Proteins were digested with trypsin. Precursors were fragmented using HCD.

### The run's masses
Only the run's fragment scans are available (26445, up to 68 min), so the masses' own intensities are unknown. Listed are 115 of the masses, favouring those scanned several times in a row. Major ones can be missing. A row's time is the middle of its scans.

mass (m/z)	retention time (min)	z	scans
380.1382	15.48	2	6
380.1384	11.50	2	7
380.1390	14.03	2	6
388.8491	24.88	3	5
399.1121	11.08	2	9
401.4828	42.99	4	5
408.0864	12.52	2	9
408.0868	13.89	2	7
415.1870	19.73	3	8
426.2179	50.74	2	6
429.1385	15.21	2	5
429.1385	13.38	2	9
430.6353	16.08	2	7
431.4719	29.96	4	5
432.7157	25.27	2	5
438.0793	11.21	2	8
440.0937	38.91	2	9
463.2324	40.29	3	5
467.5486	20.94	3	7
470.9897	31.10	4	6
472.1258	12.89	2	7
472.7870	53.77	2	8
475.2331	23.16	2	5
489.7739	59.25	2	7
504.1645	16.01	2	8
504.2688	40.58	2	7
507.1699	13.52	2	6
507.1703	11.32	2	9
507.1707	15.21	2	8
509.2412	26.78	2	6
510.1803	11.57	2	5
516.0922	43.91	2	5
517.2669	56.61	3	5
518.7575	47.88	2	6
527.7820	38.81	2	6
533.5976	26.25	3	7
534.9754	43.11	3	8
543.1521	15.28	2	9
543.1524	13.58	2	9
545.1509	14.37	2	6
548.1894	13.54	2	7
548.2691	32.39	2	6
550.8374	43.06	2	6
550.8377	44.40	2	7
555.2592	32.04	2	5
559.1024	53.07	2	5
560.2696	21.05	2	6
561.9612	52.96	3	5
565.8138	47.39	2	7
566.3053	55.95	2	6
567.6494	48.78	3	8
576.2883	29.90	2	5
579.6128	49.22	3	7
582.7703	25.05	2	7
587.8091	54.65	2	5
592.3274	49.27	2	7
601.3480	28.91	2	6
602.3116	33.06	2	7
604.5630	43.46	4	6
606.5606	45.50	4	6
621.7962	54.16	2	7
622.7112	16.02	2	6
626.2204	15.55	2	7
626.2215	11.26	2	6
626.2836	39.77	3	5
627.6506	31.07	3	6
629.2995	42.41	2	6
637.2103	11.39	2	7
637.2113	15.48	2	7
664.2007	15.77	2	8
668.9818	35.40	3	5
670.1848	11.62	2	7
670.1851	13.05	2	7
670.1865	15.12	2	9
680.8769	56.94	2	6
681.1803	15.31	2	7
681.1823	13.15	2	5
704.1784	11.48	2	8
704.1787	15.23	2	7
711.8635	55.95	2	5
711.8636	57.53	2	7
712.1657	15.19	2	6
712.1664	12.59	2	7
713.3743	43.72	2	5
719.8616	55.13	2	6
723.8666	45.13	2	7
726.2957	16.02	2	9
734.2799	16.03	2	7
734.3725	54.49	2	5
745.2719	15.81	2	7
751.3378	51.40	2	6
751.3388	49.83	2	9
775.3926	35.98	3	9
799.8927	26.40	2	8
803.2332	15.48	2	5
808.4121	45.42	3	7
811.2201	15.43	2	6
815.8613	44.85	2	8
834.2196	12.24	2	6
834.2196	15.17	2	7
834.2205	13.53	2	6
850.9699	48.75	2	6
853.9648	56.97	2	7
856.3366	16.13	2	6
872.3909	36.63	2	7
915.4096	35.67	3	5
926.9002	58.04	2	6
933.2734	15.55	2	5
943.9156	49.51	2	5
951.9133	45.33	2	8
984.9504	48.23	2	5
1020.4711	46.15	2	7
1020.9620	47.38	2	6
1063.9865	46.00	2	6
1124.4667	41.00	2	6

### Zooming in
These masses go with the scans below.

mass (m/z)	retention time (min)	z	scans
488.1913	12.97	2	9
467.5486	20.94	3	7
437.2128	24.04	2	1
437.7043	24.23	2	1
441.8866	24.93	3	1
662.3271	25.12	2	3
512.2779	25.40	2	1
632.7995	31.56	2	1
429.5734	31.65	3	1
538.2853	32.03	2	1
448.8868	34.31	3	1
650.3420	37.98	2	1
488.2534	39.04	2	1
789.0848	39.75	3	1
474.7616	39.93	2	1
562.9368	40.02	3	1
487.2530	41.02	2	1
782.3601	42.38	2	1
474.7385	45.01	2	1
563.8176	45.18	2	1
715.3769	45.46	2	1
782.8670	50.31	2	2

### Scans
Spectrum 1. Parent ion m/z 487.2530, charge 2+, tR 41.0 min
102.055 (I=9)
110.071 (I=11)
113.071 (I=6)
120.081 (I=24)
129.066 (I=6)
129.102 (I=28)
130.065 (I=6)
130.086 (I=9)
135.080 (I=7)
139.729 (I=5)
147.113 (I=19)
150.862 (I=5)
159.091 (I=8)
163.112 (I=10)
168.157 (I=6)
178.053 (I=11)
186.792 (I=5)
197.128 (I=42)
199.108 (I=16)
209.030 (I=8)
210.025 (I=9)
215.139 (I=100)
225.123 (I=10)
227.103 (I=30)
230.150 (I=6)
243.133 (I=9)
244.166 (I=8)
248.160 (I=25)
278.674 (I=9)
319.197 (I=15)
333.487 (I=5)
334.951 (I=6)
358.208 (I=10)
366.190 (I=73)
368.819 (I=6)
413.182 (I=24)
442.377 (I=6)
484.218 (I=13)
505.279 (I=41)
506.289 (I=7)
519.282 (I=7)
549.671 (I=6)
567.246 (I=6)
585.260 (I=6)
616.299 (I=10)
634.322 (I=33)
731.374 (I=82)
Candidate: ELPEWATK
Confidence: 0.99
Runners-up: nothing close
Matched peaks:
102.06: a1
129.10: y1-H2O
130.09: y1-NH3
147.11: y1
159.09: imm(W)
199.11: internal PE-CO
215.14: a2
225.12: b2-H2O
227.10: internal PE
230.15: y2-H2O
243.13: b2
248.16: y2
319.20: y3
366.19: y6^2+
413.18: internal PEW
484.22: internal PEWA
505.28: y4
616.30: y5-H2O
634.32: y5
731.37: y6

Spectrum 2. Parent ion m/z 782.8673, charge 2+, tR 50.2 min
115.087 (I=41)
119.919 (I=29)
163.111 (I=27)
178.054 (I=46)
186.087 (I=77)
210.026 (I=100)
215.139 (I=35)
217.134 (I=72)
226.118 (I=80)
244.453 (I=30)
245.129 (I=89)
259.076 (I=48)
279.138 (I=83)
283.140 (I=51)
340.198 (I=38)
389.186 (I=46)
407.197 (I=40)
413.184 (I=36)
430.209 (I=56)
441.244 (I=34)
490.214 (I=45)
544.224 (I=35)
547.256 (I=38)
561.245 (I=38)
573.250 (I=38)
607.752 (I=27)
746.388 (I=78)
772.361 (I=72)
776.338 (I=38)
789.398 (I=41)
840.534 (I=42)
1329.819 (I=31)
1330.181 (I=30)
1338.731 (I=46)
Candidate: ANPFMNTPQRQ[Deamidated]M[Oxidation]L
Confidence: 0.60
Runners-up: ANPFMNTPQ[Deamidated]RQM[Oxidation]L - 0.30
Matched peaks for the first candidate:
186.09: b2
215.14: y2-CH4SO
279.14: y2
283.14: b3
413.18: b4-NH3
430.21: b4
490.21: internal NPFM
544.22: b5-NH3
547.26: y4-NH3
561.25: b5
772.36: y6-NH3
776.34: b7
789.40: y6

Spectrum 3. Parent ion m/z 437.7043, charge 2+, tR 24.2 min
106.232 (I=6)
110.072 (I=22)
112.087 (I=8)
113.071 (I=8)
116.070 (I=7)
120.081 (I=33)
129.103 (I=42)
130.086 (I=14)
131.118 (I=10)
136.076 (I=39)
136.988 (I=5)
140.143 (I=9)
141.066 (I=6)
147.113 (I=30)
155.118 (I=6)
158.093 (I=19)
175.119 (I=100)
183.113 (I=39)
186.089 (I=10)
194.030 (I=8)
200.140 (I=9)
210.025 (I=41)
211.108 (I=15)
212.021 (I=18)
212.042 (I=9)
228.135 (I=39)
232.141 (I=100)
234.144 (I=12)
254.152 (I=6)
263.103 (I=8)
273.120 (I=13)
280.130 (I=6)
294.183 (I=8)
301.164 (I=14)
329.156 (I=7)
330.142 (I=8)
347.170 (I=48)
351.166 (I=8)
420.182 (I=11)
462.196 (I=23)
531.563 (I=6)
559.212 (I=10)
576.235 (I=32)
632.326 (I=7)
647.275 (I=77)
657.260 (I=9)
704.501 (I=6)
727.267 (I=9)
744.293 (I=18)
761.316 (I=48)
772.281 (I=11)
Candidate: LNANDN[Deamidated]GR
Confidence: 0.99
Runners-up: nothing close
Matched peaks:
112.09: imm(R-NH3)
158.09: y1-NH3
175.12: y1
186.09: internal NA
200.14: a2
211.11: b2-NH3
228.14: b2
232.14: y2
329.16: y3-H2O
330.14: y3-NH3
347.17: y3
462.20: y4
559.21: y5-NH3
576.24: y5
647.28: y6
744.29: y7-NH3
761.32: y7

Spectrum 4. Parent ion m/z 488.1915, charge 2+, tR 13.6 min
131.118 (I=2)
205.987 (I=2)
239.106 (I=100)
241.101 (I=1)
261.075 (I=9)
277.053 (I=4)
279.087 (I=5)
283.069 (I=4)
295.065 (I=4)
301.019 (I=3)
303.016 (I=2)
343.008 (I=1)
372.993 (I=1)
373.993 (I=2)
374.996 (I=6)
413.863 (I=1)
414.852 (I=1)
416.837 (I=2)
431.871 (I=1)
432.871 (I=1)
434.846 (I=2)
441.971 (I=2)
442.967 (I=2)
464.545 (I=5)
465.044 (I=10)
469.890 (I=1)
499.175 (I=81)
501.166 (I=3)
Candidate: no reliable match

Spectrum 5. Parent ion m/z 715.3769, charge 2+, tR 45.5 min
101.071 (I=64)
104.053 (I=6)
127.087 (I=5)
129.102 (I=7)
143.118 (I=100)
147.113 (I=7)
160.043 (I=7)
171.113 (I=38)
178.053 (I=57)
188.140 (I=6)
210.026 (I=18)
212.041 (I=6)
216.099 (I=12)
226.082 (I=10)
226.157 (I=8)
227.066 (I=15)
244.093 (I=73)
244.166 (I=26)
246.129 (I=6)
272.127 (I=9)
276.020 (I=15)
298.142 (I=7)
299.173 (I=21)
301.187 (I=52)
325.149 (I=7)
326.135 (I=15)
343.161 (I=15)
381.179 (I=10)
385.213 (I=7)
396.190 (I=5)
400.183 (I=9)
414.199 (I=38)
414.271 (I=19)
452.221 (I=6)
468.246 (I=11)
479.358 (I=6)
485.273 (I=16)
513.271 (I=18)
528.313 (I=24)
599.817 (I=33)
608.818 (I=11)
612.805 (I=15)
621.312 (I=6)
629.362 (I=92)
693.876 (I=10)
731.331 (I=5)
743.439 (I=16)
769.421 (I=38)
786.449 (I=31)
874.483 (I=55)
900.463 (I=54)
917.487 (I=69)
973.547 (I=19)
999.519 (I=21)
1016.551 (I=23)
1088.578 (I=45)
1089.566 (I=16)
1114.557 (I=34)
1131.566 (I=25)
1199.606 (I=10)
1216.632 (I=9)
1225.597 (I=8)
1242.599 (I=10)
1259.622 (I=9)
Candidate: GIQDVMR[Deamidated]TNLGPK
Confidence: 0.90
Runners-up: nothing close
Matched peaks:
101.07: imm(Q)
104.05: imm(M)
129.10: y1-H2O
143.12: a2
147.11: y1
171.11: b2
216.10: internal TN
226.16: y2-H2O
244.09: internal QD
244.17: y2
299.17: b3
301.19: y3
343.16: internal QDV
385.21: y7-NH3^2+
396.19: b4-H2O
414.20: b4
414.27: y4
485.27: a5
513.27: b5
528.31: y5
621.31: y11-H2O^2+
629.36: y6
769.42: y7-NH3
786.45: y7
900.46: y8-NH3
917.49: y8
999.52: y9-NH3
1016.55: y9
1114.56: y10-NH3

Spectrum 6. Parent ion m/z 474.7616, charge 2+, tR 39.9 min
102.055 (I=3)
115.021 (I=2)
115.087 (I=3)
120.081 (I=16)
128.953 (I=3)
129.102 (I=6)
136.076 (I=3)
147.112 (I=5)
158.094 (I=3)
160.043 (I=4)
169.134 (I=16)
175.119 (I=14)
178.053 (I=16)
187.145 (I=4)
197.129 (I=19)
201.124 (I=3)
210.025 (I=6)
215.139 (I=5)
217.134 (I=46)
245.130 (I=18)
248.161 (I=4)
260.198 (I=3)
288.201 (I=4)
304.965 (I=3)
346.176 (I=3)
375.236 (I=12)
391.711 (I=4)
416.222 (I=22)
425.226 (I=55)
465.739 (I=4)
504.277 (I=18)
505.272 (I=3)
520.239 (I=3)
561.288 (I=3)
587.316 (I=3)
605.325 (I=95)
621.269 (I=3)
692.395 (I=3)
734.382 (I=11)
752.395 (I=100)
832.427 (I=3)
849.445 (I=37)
Candidate: VPFTESLR
Confidence: 0.99
Runners-up: nothing close
Matched peaks:
102.06: imm(E)
120.08: imm(F)
158.09: y1-NH3
169.13: a2
175.12: y1
197.13: b2
201.12: internal SL
217.13: internal PF-CO
245.13: internal PF
288.20: y2
346.18: internal PFT
375.24: y3
416.22: y7-H2O^2+
425.23: y7^2+
504.28: y4
587.32: y5-H2O
605.33: y5
734.38: y6-H2O
752.40: y6
832.43: y7-NH3
849.45: y7

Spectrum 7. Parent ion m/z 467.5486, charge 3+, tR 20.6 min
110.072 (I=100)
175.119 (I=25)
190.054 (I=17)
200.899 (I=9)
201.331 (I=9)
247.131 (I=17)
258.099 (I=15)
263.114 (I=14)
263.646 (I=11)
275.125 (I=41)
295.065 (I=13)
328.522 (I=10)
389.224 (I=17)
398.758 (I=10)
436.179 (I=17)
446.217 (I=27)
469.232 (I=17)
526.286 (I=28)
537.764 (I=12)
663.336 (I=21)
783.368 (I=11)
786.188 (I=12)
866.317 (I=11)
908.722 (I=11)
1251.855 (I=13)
Candidate: unidentified

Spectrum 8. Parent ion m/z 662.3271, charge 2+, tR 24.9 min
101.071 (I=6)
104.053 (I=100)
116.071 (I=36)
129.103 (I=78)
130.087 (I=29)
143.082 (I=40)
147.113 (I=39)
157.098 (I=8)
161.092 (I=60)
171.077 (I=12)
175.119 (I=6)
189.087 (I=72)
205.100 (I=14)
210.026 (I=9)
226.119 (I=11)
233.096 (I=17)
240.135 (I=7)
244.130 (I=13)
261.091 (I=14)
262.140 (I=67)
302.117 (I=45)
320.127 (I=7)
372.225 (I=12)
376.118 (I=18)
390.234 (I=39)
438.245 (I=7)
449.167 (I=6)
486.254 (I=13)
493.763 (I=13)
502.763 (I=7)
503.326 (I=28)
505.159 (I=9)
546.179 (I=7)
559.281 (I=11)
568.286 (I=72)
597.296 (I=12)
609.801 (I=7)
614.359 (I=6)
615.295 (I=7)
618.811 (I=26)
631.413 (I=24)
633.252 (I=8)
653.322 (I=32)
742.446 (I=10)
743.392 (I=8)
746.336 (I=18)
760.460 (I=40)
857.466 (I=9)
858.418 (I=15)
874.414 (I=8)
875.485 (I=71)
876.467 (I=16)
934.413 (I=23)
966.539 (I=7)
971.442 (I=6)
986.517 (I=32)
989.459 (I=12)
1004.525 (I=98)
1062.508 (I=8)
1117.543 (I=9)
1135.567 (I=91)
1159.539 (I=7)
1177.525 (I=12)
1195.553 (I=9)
Candidate: STMEDEKLKDK
Confidence: 0.99
Runners-up: nothing close
Matched peaks:
104.05: imm(M)
129.10: y1-H2O
130.09: y1-NH3
147.11: y1
161.09: a2
171.08: b2-H2O
189.09: b2
205.10: internal TM-CO
233.10: internal TM
244.13: y2-H2O
261.09: internal ME
262.14: y2
302.12: b3-H2O
320.13: b3
372.23: y3-H2O
376.12: internal MED
390.23: y3
438.25: y7^2+
449.17: b4
486.25: internal DEKL
493.76: y8-H2O^2+
502.76: y8^2+
505.16: internal MEDE
559.28: y9-H2O^2+
568.29: y9^2+
609.80: y10-H2O^2+
618.81: y10^2+
631.41: y5
653.32: parent-H2O^2+
742.45: y6-H2O
760.46: y6
857.47: y7-H2O
875.49: y7
934.41: b8
986.52: y8-H2O
1004.53: y8
1062.51: b9
1117.54: y9-H2O
1135.57: y9
1159.54: b10-H2O

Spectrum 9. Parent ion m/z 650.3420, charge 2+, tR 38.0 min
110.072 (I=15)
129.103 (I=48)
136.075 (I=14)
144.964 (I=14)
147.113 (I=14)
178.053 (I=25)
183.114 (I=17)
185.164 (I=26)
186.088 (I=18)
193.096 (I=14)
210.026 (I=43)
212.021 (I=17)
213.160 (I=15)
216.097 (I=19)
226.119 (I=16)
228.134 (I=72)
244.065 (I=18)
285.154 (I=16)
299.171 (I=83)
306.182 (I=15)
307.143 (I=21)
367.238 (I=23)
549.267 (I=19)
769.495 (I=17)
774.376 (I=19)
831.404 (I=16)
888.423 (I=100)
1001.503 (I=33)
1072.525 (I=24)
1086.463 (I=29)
Candidate: INALGGPQEIC[Carbamidomethyl]K
Confidence: 0.50
Runners-up: INALGGPQELC[Carbamidomethyl]K - 0.50
I/L variants: identical fragment masses.
Matched peaks for the first candidate:
129.10: y1-H2O
147.11: y1
186.09: internal NA
226.12: internal PQ
228.13: b2
299.17: b3
307.14: y2
549.27: y4
774.38: y6
831.40: y7
888.42: y8
1001.50: y9
1072.53: y10

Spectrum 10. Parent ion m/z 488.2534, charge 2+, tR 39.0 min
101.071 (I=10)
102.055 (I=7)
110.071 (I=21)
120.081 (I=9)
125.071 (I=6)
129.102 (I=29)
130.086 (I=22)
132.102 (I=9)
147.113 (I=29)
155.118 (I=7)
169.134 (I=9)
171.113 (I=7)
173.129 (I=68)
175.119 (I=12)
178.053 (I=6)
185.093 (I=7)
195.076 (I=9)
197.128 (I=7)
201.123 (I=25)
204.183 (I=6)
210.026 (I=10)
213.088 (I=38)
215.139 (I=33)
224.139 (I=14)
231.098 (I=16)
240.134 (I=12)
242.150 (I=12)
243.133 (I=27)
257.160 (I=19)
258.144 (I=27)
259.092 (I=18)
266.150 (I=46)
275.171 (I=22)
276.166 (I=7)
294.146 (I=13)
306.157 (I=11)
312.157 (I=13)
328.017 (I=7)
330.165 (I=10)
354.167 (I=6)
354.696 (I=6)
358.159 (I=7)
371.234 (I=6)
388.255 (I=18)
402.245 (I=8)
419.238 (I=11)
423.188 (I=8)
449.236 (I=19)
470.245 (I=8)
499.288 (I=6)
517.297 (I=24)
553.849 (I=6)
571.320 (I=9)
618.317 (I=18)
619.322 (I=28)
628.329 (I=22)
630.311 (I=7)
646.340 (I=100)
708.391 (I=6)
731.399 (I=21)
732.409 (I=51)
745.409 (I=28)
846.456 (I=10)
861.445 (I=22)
Candidate: [Acetyl]-STVEELQK
Confidence: 0.99
Runners-up: nothing close
Matched peaks:
101.07: imm(Q)
102.06: a1
129.10: y1-H2O
130.09: y1-NH3
147.11: y1
213.09: b2-H2O
231.10: b2
257.16: y2-H2O
258.14: y2-NH3
275.17: y2
312.16: b3-H2O
330.17: b3
358.16: internal VEE
388.26: y3
499.29: y4-H2O
517.30: y4
628.33: y5-H2O
646.34: y5
745.41: y6
846.46: y7

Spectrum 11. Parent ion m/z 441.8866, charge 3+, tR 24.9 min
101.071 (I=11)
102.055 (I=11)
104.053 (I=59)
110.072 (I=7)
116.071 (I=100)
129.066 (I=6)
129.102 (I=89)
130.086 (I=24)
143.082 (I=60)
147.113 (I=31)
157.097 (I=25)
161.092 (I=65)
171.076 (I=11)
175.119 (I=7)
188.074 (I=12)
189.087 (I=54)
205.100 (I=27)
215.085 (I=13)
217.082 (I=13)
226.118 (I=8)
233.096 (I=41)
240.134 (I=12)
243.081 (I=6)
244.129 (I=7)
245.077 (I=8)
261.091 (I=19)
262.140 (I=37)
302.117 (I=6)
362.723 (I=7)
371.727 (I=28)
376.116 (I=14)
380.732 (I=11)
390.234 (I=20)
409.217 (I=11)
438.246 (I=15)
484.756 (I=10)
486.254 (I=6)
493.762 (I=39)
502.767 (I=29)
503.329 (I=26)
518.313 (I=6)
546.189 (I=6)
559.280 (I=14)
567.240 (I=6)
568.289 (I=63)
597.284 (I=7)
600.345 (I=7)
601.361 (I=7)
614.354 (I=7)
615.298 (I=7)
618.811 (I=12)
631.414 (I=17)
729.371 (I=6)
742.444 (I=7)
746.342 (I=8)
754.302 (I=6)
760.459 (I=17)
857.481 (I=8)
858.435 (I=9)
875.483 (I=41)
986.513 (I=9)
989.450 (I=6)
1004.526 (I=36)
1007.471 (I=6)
Same neutral mass as scan 8, at another charge and at about the same time. The peaks in common include that scan's y5, y6, y7, y7^2+, y8, y8^2+, y9^2+ and y10^2+.
Candidate: STMEDEKLKDK
Confidence: 0.99
Runners-up: nothing close
Matched peaks:
102.06: imm(E)
104.05: imm(M)
129.10: y1-H2O
130.09: y1-NH3
147.11: y1
161.09: a2
171.08: b2-H2O
189.09: b2
205.10: internal TM-CO
215.09: internal TM-H2O
217.08: internal ED-CO
233.10: internal TM
243.08: internal ME-H2O
244.13: y2-H2O
245.08: internal ED
261.09: internal ME
262.14: y2
302.12: b3-H2O
371.73: y6-H2O^2+
376.12: internal MED
380.73: y6^2+
390.23: y3
438.25: y7^2+
486.25: internal DEKL
493.76: y8-H2O^2+
502.77: y8^2+
546.19: b5-H2O
559.28: y9-H2O^2+
568.29: y9^2+
618.81: y10^2+
631.41: y5
742.44: y6-H2O
760.46: y6
857.48: y7-H2O
875.48: y7
986.51: y8-H2O
1004.53: y8

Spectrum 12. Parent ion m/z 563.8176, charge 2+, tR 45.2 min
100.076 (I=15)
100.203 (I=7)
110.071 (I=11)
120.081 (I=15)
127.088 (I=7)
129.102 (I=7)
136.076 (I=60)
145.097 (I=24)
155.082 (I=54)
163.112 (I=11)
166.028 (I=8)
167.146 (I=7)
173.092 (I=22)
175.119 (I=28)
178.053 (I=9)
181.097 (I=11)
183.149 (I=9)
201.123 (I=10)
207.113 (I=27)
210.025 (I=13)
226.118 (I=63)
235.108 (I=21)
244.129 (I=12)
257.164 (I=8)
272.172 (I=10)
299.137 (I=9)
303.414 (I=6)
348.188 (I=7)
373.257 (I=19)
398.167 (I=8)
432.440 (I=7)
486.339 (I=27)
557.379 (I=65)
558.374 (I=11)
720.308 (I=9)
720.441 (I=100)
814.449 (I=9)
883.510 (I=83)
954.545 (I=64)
Candidate: ATAYYALVVR
Confidence: 0.99
Runners-up: nothing close
Matched peaks:
136.08: imm(Y)
145.10: a2
155.08: b2-H2O
173.09: b2
175.12: y1
207.11: internal AY-CO
226.12: b3-H2O
235.11: internal AY
244.13: b3
257.16: y2-NH3
373.26: y3
486.34: y4
557.38: y5
720.44: y6
883.51: y7
954.55: y8

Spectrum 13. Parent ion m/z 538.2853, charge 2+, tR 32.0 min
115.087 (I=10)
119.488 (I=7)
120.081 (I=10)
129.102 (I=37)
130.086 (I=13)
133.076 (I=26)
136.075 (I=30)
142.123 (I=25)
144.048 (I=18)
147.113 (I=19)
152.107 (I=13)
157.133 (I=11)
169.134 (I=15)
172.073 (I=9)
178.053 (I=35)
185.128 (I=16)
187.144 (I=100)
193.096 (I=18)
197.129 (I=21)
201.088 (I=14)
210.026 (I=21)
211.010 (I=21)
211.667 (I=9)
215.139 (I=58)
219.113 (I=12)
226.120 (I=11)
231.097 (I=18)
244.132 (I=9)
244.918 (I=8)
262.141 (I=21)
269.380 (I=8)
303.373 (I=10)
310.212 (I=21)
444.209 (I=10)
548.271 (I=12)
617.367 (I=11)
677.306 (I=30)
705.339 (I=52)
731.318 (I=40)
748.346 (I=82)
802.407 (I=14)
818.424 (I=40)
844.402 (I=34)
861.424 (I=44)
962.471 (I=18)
Candidate: LTIAEER[Deamidated]DK
Confidence: 0.90
Runners-up: nothing close
Matched peaks:
129.10: y1-H2O
130.09: y1-NH3
147.11: y1
157.13: internal IA-CO
185.13: internal IA
187.14: a2
197.13: b2-H2O
201.09: internal AE
215.14: b2
244.13: y2-H2O
262.14: y2
310.21: b3-H2O
548.27: y4
677.31: y5
731.32: y6-NH3
748.35: y6
844.40: y7-NH3
861.42: y7
962.47: y8

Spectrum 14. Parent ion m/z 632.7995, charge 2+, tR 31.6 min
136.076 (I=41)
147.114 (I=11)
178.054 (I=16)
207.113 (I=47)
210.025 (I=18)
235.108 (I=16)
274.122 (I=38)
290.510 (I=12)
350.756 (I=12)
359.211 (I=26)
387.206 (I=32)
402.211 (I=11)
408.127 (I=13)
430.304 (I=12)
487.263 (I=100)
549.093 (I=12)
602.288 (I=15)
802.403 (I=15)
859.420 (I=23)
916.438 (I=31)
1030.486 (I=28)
Candidate: AYNGGSLDPNTR
Confidence: 0.99
Runners-up: nothing close
Matched peaks:
136.08: imm(Y)
207.11: a2
235.11: b2
487.26: y4
602.29: y5
802.40: y7
859.42: y8
916.44: y9
1030.49: y10

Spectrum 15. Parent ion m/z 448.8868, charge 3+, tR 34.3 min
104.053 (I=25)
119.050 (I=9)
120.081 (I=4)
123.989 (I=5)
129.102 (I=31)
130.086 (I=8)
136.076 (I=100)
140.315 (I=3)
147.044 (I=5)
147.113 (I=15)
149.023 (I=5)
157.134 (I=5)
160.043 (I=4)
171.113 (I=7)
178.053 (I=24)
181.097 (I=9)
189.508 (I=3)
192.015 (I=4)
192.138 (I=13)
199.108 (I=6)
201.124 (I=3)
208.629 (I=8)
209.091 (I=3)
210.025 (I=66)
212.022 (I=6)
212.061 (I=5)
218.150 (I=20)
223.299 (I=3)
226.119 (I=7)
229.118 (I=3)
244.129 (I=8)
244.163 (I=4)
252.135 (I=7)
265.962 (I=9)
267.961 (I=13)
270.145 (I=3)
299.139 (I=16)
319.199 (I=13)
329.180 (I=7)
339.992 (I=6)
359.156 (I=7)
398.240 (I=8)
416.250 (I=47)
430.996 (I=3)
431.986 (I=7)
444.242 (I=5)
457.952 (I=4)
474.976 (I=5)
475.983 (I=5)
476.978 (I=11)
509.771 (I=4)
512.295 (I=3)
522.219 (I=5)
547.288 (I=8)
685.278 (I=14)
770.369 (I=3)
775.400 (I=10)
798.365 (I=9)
Candidate: YYDKDIMPTAK
Confidence: 0.98
Runners-up: nothing close
Matched peaks:
104.05: imm(M)
129.10: y1-H2O
130.09: y1-NH3
136.08: imm(Y)
147.11: y1
171.11: internal PT-CO
181.10: internal PT-H2O
199.11: internal PT
201.12: y2-NH3
208.63: y4^2+
218.15: y2
229.12: internal DI
244.13: internal DK
252.14: internal PTA-H2O
270.15: internal PTA
299.14: a2
319.20: y3
359.16: internal DKD
398.24: y4-H2O
416.25: y4
509.77: y9^2+
522.22: internal YDKD
547.29: y5
685.28: b5
770.37: a6
775.40: y7
798.37: b6

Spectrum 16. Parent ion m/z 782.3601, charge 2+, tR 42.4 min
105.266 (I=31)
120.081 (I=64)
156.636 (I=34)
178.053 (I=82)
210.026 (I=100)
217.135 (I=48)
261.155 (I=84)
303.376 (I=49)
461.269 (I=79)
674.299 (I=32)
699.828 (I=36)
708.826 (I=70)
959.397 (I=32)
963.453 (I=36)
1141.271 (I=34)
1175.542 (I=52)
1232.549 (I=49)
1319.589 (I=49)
Candidate: FPSGPDDNC[Carbamidomethyl]ISIGGK
Confidence: 0.99
Runners-up: nothing close
Matched peaks:
120.08: imm(F)
217.14: a2
261.16: y3
461.27: y5
699.83: y14-H2O^2+
708.83: y14^2+
963.45: y9
1175.54: y11
1232.55: y12
1319.59: y13

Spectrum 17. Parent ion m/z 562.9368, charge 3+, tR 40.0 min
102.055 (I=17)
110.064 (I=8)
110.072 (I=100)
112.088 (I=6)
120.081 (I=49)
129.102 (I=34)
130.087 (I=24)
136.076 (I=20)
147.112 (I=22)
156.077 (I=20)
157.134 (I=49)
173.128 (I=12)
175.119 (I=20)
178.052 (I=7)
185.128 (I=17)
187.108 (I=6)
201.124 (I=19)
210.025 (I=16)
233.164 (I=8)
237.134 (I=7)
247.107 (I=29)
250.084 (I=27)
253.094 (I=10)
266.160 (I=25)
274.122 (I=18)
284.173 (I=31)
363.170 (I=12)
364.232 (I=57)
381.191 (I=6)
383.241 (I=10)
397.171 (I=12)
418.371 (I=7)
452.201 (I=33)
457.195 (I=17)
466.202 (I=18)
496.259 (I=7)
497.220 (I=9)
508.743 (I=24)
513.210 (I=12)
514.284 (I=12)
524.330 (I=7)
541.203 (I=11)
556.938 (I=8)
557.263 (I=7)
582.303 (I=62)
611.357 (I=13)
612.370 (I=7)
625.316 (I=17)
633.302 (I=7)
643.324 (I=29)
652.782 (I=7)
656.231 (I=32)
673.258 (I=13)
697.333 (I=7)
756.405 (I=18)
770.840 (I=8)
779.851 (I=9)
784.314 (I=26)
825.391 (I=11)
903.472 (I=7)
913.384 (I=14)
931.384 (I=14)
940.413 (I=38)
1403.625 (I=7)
Candidate: [Gln->pyro-Glu]-QYEHDKFLEMVHK
Confidence: 0.99
Runners-up: nothing close
Matched peaks:
102.06: imm(E)
110.07: imm(H)
120.08: imm(F)
129.10: y1-H2O
130.09: y1-NH3
136.08: imm(Y)
147.11: y1
237.13: internal VH
247.11: a2
253.09: internal HD
266.16: y2-H2O
284.17: y2
383.24: y3
457.20: b7-H2O^2+
466.20: b7^2+
497.22: internal EMVH
513.21: a4
514.28: y4
541.20: b4
556.94: parent-H2O^3+
557.26: parent-NH3^3+
625.32: y5-H2O
643.32: y5
652.78: b10^2+
656.23: b5
756.41: y6
770.84: b12^2+
784.31: b6
903.47: y7
913.38: b7-H2O
931.38: b7
1403.63: b11

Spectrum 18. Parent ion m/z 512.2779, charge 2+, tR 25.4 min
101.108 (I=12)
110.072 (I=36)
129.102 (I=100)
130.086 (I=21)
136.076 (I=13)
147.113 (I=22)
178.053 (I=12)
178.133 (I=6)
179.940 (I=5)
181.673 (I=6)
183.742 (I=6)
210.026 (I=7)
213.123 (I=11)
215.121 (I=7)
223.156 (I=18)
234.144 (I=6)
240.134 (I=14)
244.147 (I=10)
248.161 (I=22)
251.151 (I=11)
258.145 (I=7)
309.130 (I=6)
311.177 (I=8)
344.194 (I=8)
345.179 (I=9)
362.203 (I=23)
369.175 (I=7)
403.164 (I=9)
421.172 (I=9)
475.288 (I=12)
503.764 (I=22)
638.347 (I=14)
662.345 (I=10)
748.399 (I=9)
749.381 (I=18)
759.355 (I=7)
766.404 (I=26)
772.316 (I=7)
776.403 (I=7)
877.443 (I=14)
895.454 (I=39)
Candidate: KEQYLNTK
Confidence: 0.99
Runners-up: nothing close
Matched peaks:
101.11: a1
129.10: y1-H2O
130.09: y1-NH3
136.08: imm(Y)
147.11: y1
240.13: b2-H2O
248.16: y2
258.15: b2
344.19: y3-H2O
345.18: y3-NH3
362.20: y3
369.18: b3-NH3
403.16: internal EQY-H2O
421.17: internal EQY
475.29: y4
503.76: parent-NH3^2+
638.35: y5
662.35: b5
748.40: y6-H2O
749.38: y6-NH3
766.40: y6
776.40: b6
877.44: b7
895.45: y7

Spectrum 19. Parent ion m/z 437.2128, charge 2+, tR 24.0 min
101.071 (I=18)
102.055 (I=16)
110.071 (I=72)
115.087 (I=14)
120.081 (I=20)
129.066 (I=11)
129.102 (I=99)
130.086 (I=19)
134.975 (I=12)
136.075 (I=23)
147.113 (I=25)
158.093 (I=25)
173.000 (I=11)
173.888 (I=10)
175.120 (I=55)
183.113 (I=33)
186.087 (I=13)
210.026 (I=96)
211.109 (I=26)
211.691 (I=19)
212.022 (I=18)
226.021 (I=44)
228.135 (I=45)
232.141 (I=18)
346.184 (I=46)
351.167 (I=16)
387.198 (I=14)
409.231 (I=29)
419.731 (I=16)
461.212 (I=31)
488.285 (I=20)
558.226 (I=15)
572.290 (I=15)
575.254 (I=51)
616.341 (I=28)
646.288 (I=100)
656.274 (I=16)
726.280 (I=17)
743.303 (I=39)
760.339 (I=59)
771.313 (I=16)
Relative to scan 3, this peptide measures about 0.98 Da lighter. Recurring here: scan 3's b2, y1 and y2. Shifted by that mass: scan 3's y3 to 346.18, y4 to 461.21, y5 to 575.25, y6 to 646.29, y7 to 760.34.
Candidate: LNANDNGR
Confidence: 0.99
Runners-up: nothing close
Matched peaks:
158.09: y1-NH3
175.12: y1
186.09: internal NA
211.11: b2-NH3
228.14: b2
232.14: y2
346.18: y3
461.21: y4
558.23: y5-NH3
575.25: y5
646.29: y6
743.30: y7-NH3
760.34: y7

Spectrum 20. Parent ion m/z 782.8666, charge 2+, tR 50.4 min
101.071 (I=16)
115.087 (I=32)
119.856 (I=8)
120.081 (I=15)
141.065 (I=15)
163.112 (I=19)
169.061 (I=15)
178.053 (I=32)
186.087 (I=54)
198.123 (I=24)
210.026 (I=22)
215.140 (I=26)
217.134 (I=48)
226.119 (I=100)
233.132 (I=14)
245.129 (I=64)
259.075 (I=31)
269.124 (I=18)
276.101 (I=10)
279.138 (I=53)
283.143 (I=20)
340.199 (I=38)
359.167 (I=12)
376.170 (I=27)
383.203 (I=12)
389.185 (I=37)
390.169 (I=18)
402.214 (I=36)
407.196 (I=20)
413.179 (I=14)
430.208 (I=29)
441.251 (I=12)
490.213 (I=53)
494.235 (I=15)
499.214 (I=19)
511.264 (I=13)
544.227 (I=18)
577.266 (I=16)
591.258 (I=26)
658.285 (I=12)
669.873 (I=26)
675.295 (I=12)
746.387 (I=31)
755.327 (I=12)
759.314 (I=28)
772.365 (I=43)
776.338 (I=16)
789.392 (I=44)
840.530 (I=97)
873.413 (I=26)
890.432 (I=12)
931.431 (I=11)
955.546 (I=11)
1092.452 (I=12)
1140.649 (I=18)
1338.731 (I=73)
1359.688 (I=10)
Candidate: ANPFMNTPQ[Deamidated]RQM[Oxidation]L
Confidence: 0.45
Runners-up: ANPFMNTPQRQ[Deamidated]M[Oxidation]L - 0.45
Matched peaks for the first candidate:
101.07: imm(Q)
120.08: imm(F)
169.06: b2-NH3
186.09: b2
215.14: y2-CH4SO
279.14: y2
283.14: b3
376.17: internal PFM
383.20: internal PQ[Deamidated]R
389.19: y3-H2O
390.17: y3-NH3
402.21: a4
407.20: y3
413.18: b4-NH3
430.21: b4
490.21: internal NPFM
494.24: y8-NH3^2+
511.26: internal PQ[Deamidated]RQ
544.23: b5-NH3
591.26: internal PFMNT
675.30: b6
759.31: b7-NH3
772.37: y6-NH3
776.34: b7
789.39: y6
873.41: y7-NH3
890.43: y7

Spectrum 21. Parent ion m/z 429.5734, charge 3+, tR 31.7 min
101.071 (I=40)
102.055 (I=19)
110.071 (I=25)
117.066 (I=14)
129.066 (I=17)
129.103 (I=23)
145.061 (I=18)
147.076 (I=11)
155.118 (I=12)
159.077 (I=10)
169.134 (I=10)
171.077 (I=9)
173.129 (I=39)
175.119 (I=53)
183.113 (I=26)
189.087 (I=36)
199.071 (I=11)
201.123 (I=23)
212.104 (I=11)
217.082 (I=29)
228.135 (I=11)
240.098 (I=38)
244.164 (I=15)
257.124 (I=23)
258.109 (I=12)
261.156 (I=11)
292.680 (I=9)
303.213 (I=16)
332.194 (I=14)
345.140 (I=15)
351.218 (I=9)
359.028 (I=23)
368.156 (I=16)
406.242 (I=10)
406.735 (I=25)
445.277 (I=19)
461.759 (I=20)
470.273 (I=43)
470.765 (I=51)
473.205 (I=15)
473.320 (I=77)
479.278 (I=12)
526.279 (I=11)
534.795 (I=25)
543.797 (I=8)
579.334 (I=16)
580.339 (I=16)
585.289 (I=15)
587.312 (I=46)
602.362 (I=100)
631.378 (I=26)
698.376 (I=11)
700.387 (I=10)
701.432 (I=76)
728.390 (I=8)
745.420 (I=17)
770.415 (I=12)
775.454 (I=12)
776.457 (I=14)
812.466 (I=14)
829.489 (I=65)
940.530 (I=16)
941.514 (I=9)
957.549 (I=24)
Candidate: LSEQQVEGLKR
Confidence: 0.99
Runners-up: nothing close
Matched peaks:
101.07: imm(Q)
102.06: imm(E)
173.13: a2
175.12: y1
183.11: b2-H2O
189.09: internal SE-CO
199.07: internal SE-H2O
201.12: b2
217.08: internal SE
228.14: internal QV
240.10: internal EQ-H2O
257.12: internal QQ
258.11: internal EQ
292.68: y5-H2O^2+
303.21: y2
345.14: internal SEQ
351.22: y6^2+
406.24: y7-H2O^2+
406.74: y7-NH3^2+
470.27: y8-H2O^2+
470.77: y8-NH3^2+
473.32: y4
479.28: y8^2+
534.80: y9-H2O^2+
543.80: y9^2+
587.31: y10^2+
602.36: y5
701.43: y6
812.47: y7-NH3
829.49: y7
940.53: y8-NH3
957.55: y8

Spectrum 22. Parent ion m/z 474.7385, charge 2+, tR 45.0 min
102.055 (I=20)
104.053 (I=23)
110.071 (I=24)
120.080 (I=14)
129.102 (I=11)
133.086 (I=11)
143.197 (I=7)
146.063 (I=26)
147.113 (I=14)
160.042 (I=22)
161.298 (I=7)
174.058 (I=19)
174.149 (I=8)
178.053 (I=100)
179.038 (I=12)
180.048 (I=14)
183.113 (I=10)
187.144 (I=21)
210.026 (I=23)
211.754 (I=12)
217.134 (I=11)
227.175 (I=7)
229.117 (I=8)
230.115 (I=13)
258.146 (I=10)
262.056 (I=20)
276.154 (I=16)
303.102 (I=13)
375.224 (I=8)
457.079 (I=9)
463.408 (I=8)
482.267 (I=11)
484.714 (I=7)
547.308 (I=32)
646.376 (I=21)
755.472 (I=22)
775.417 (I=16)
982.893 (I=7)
Candidate: [Acetyl]-MEVATVEK
Confidence: 0.95
Runners-up: nothing close
Matched peaks:
102.06: imm(E)
104.05: imm(M)
129.10: y1-H2O
146.06: a1
147.11: y1
174.06: b1
258.15: y2-H2O
276.15: y2
303.10: b2
375.22: y3
547.31: y5
646.38: y6
775.42: y7

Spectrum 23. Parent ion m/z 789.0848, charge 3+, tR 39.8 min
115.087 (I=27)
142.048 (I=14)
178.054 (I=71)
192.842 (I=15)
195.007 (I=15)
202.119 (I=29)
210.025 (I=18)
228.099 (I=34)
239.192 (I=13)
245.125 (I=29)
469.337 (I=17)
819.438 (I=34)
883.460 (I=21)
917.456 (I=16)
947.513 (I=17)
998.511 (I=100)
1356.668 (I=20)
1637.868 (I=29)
Candidate: SRAGVQ[Deamidated]GAPALASTVPVKGPDEEK
Confidence: 0.45
Runners-up: SRAGVQGAPALASTVPVKGPDEEK via the M+1 peak - 0.15; something unlisted - 0.40
The 1 Da shift has two readings: isotope or deamidation.
Matched peaks for the first candidate:
819.44: y16^2+
883.46: y18^2+
998.51: y9
1637.87: y16

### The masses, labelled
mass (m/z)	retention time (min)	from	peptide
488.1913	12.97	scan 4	unassigned
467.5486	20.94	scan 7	unassigned
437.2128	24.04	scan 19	LNANDNGR
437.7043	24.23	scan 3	LNANDN[Deamidated]GR
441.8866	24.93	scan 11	STMEDEKLKDK
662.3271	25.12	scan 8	STMEDEKLKDK
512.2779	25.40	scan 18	KEQYLNTK
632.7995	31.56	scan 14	AYNGGSLDPNTR
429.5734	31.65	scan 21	LSEQQVEGLKR
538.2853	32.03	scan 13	LTIAEER[Deamidated]DK
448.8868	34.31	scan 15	YYDKDIMPTAK
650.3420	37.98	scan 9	INALGGPQEIC[Carbamidomethyl]K (I or L uncertain)
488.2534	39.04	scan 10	[Acetyl]-STVEELQK
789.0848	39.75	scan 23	SRAGVQ[Deamidated]GAPALASTVPVKGPDEEK (only a guess)
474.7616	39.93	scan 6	VPFTESLR
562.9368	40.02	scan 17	[Gln->pyro-Glu]-QYEHDKFLEMVHK
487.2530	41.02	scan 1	ELPEWATK
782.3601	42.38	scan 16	FPSGPDDNC[Carbamidomethyl]ISIGGK
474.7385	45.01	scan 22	[Acetyl]-MEVATVEK
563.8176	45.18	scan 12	ATAYYALVVR
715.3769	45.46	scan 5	GIQDVMR[Deamidated]TNLGPK
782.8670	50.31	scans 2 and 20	ANPFMNTPQRQ[Deamidated]M[Oxidation]L (uncertain)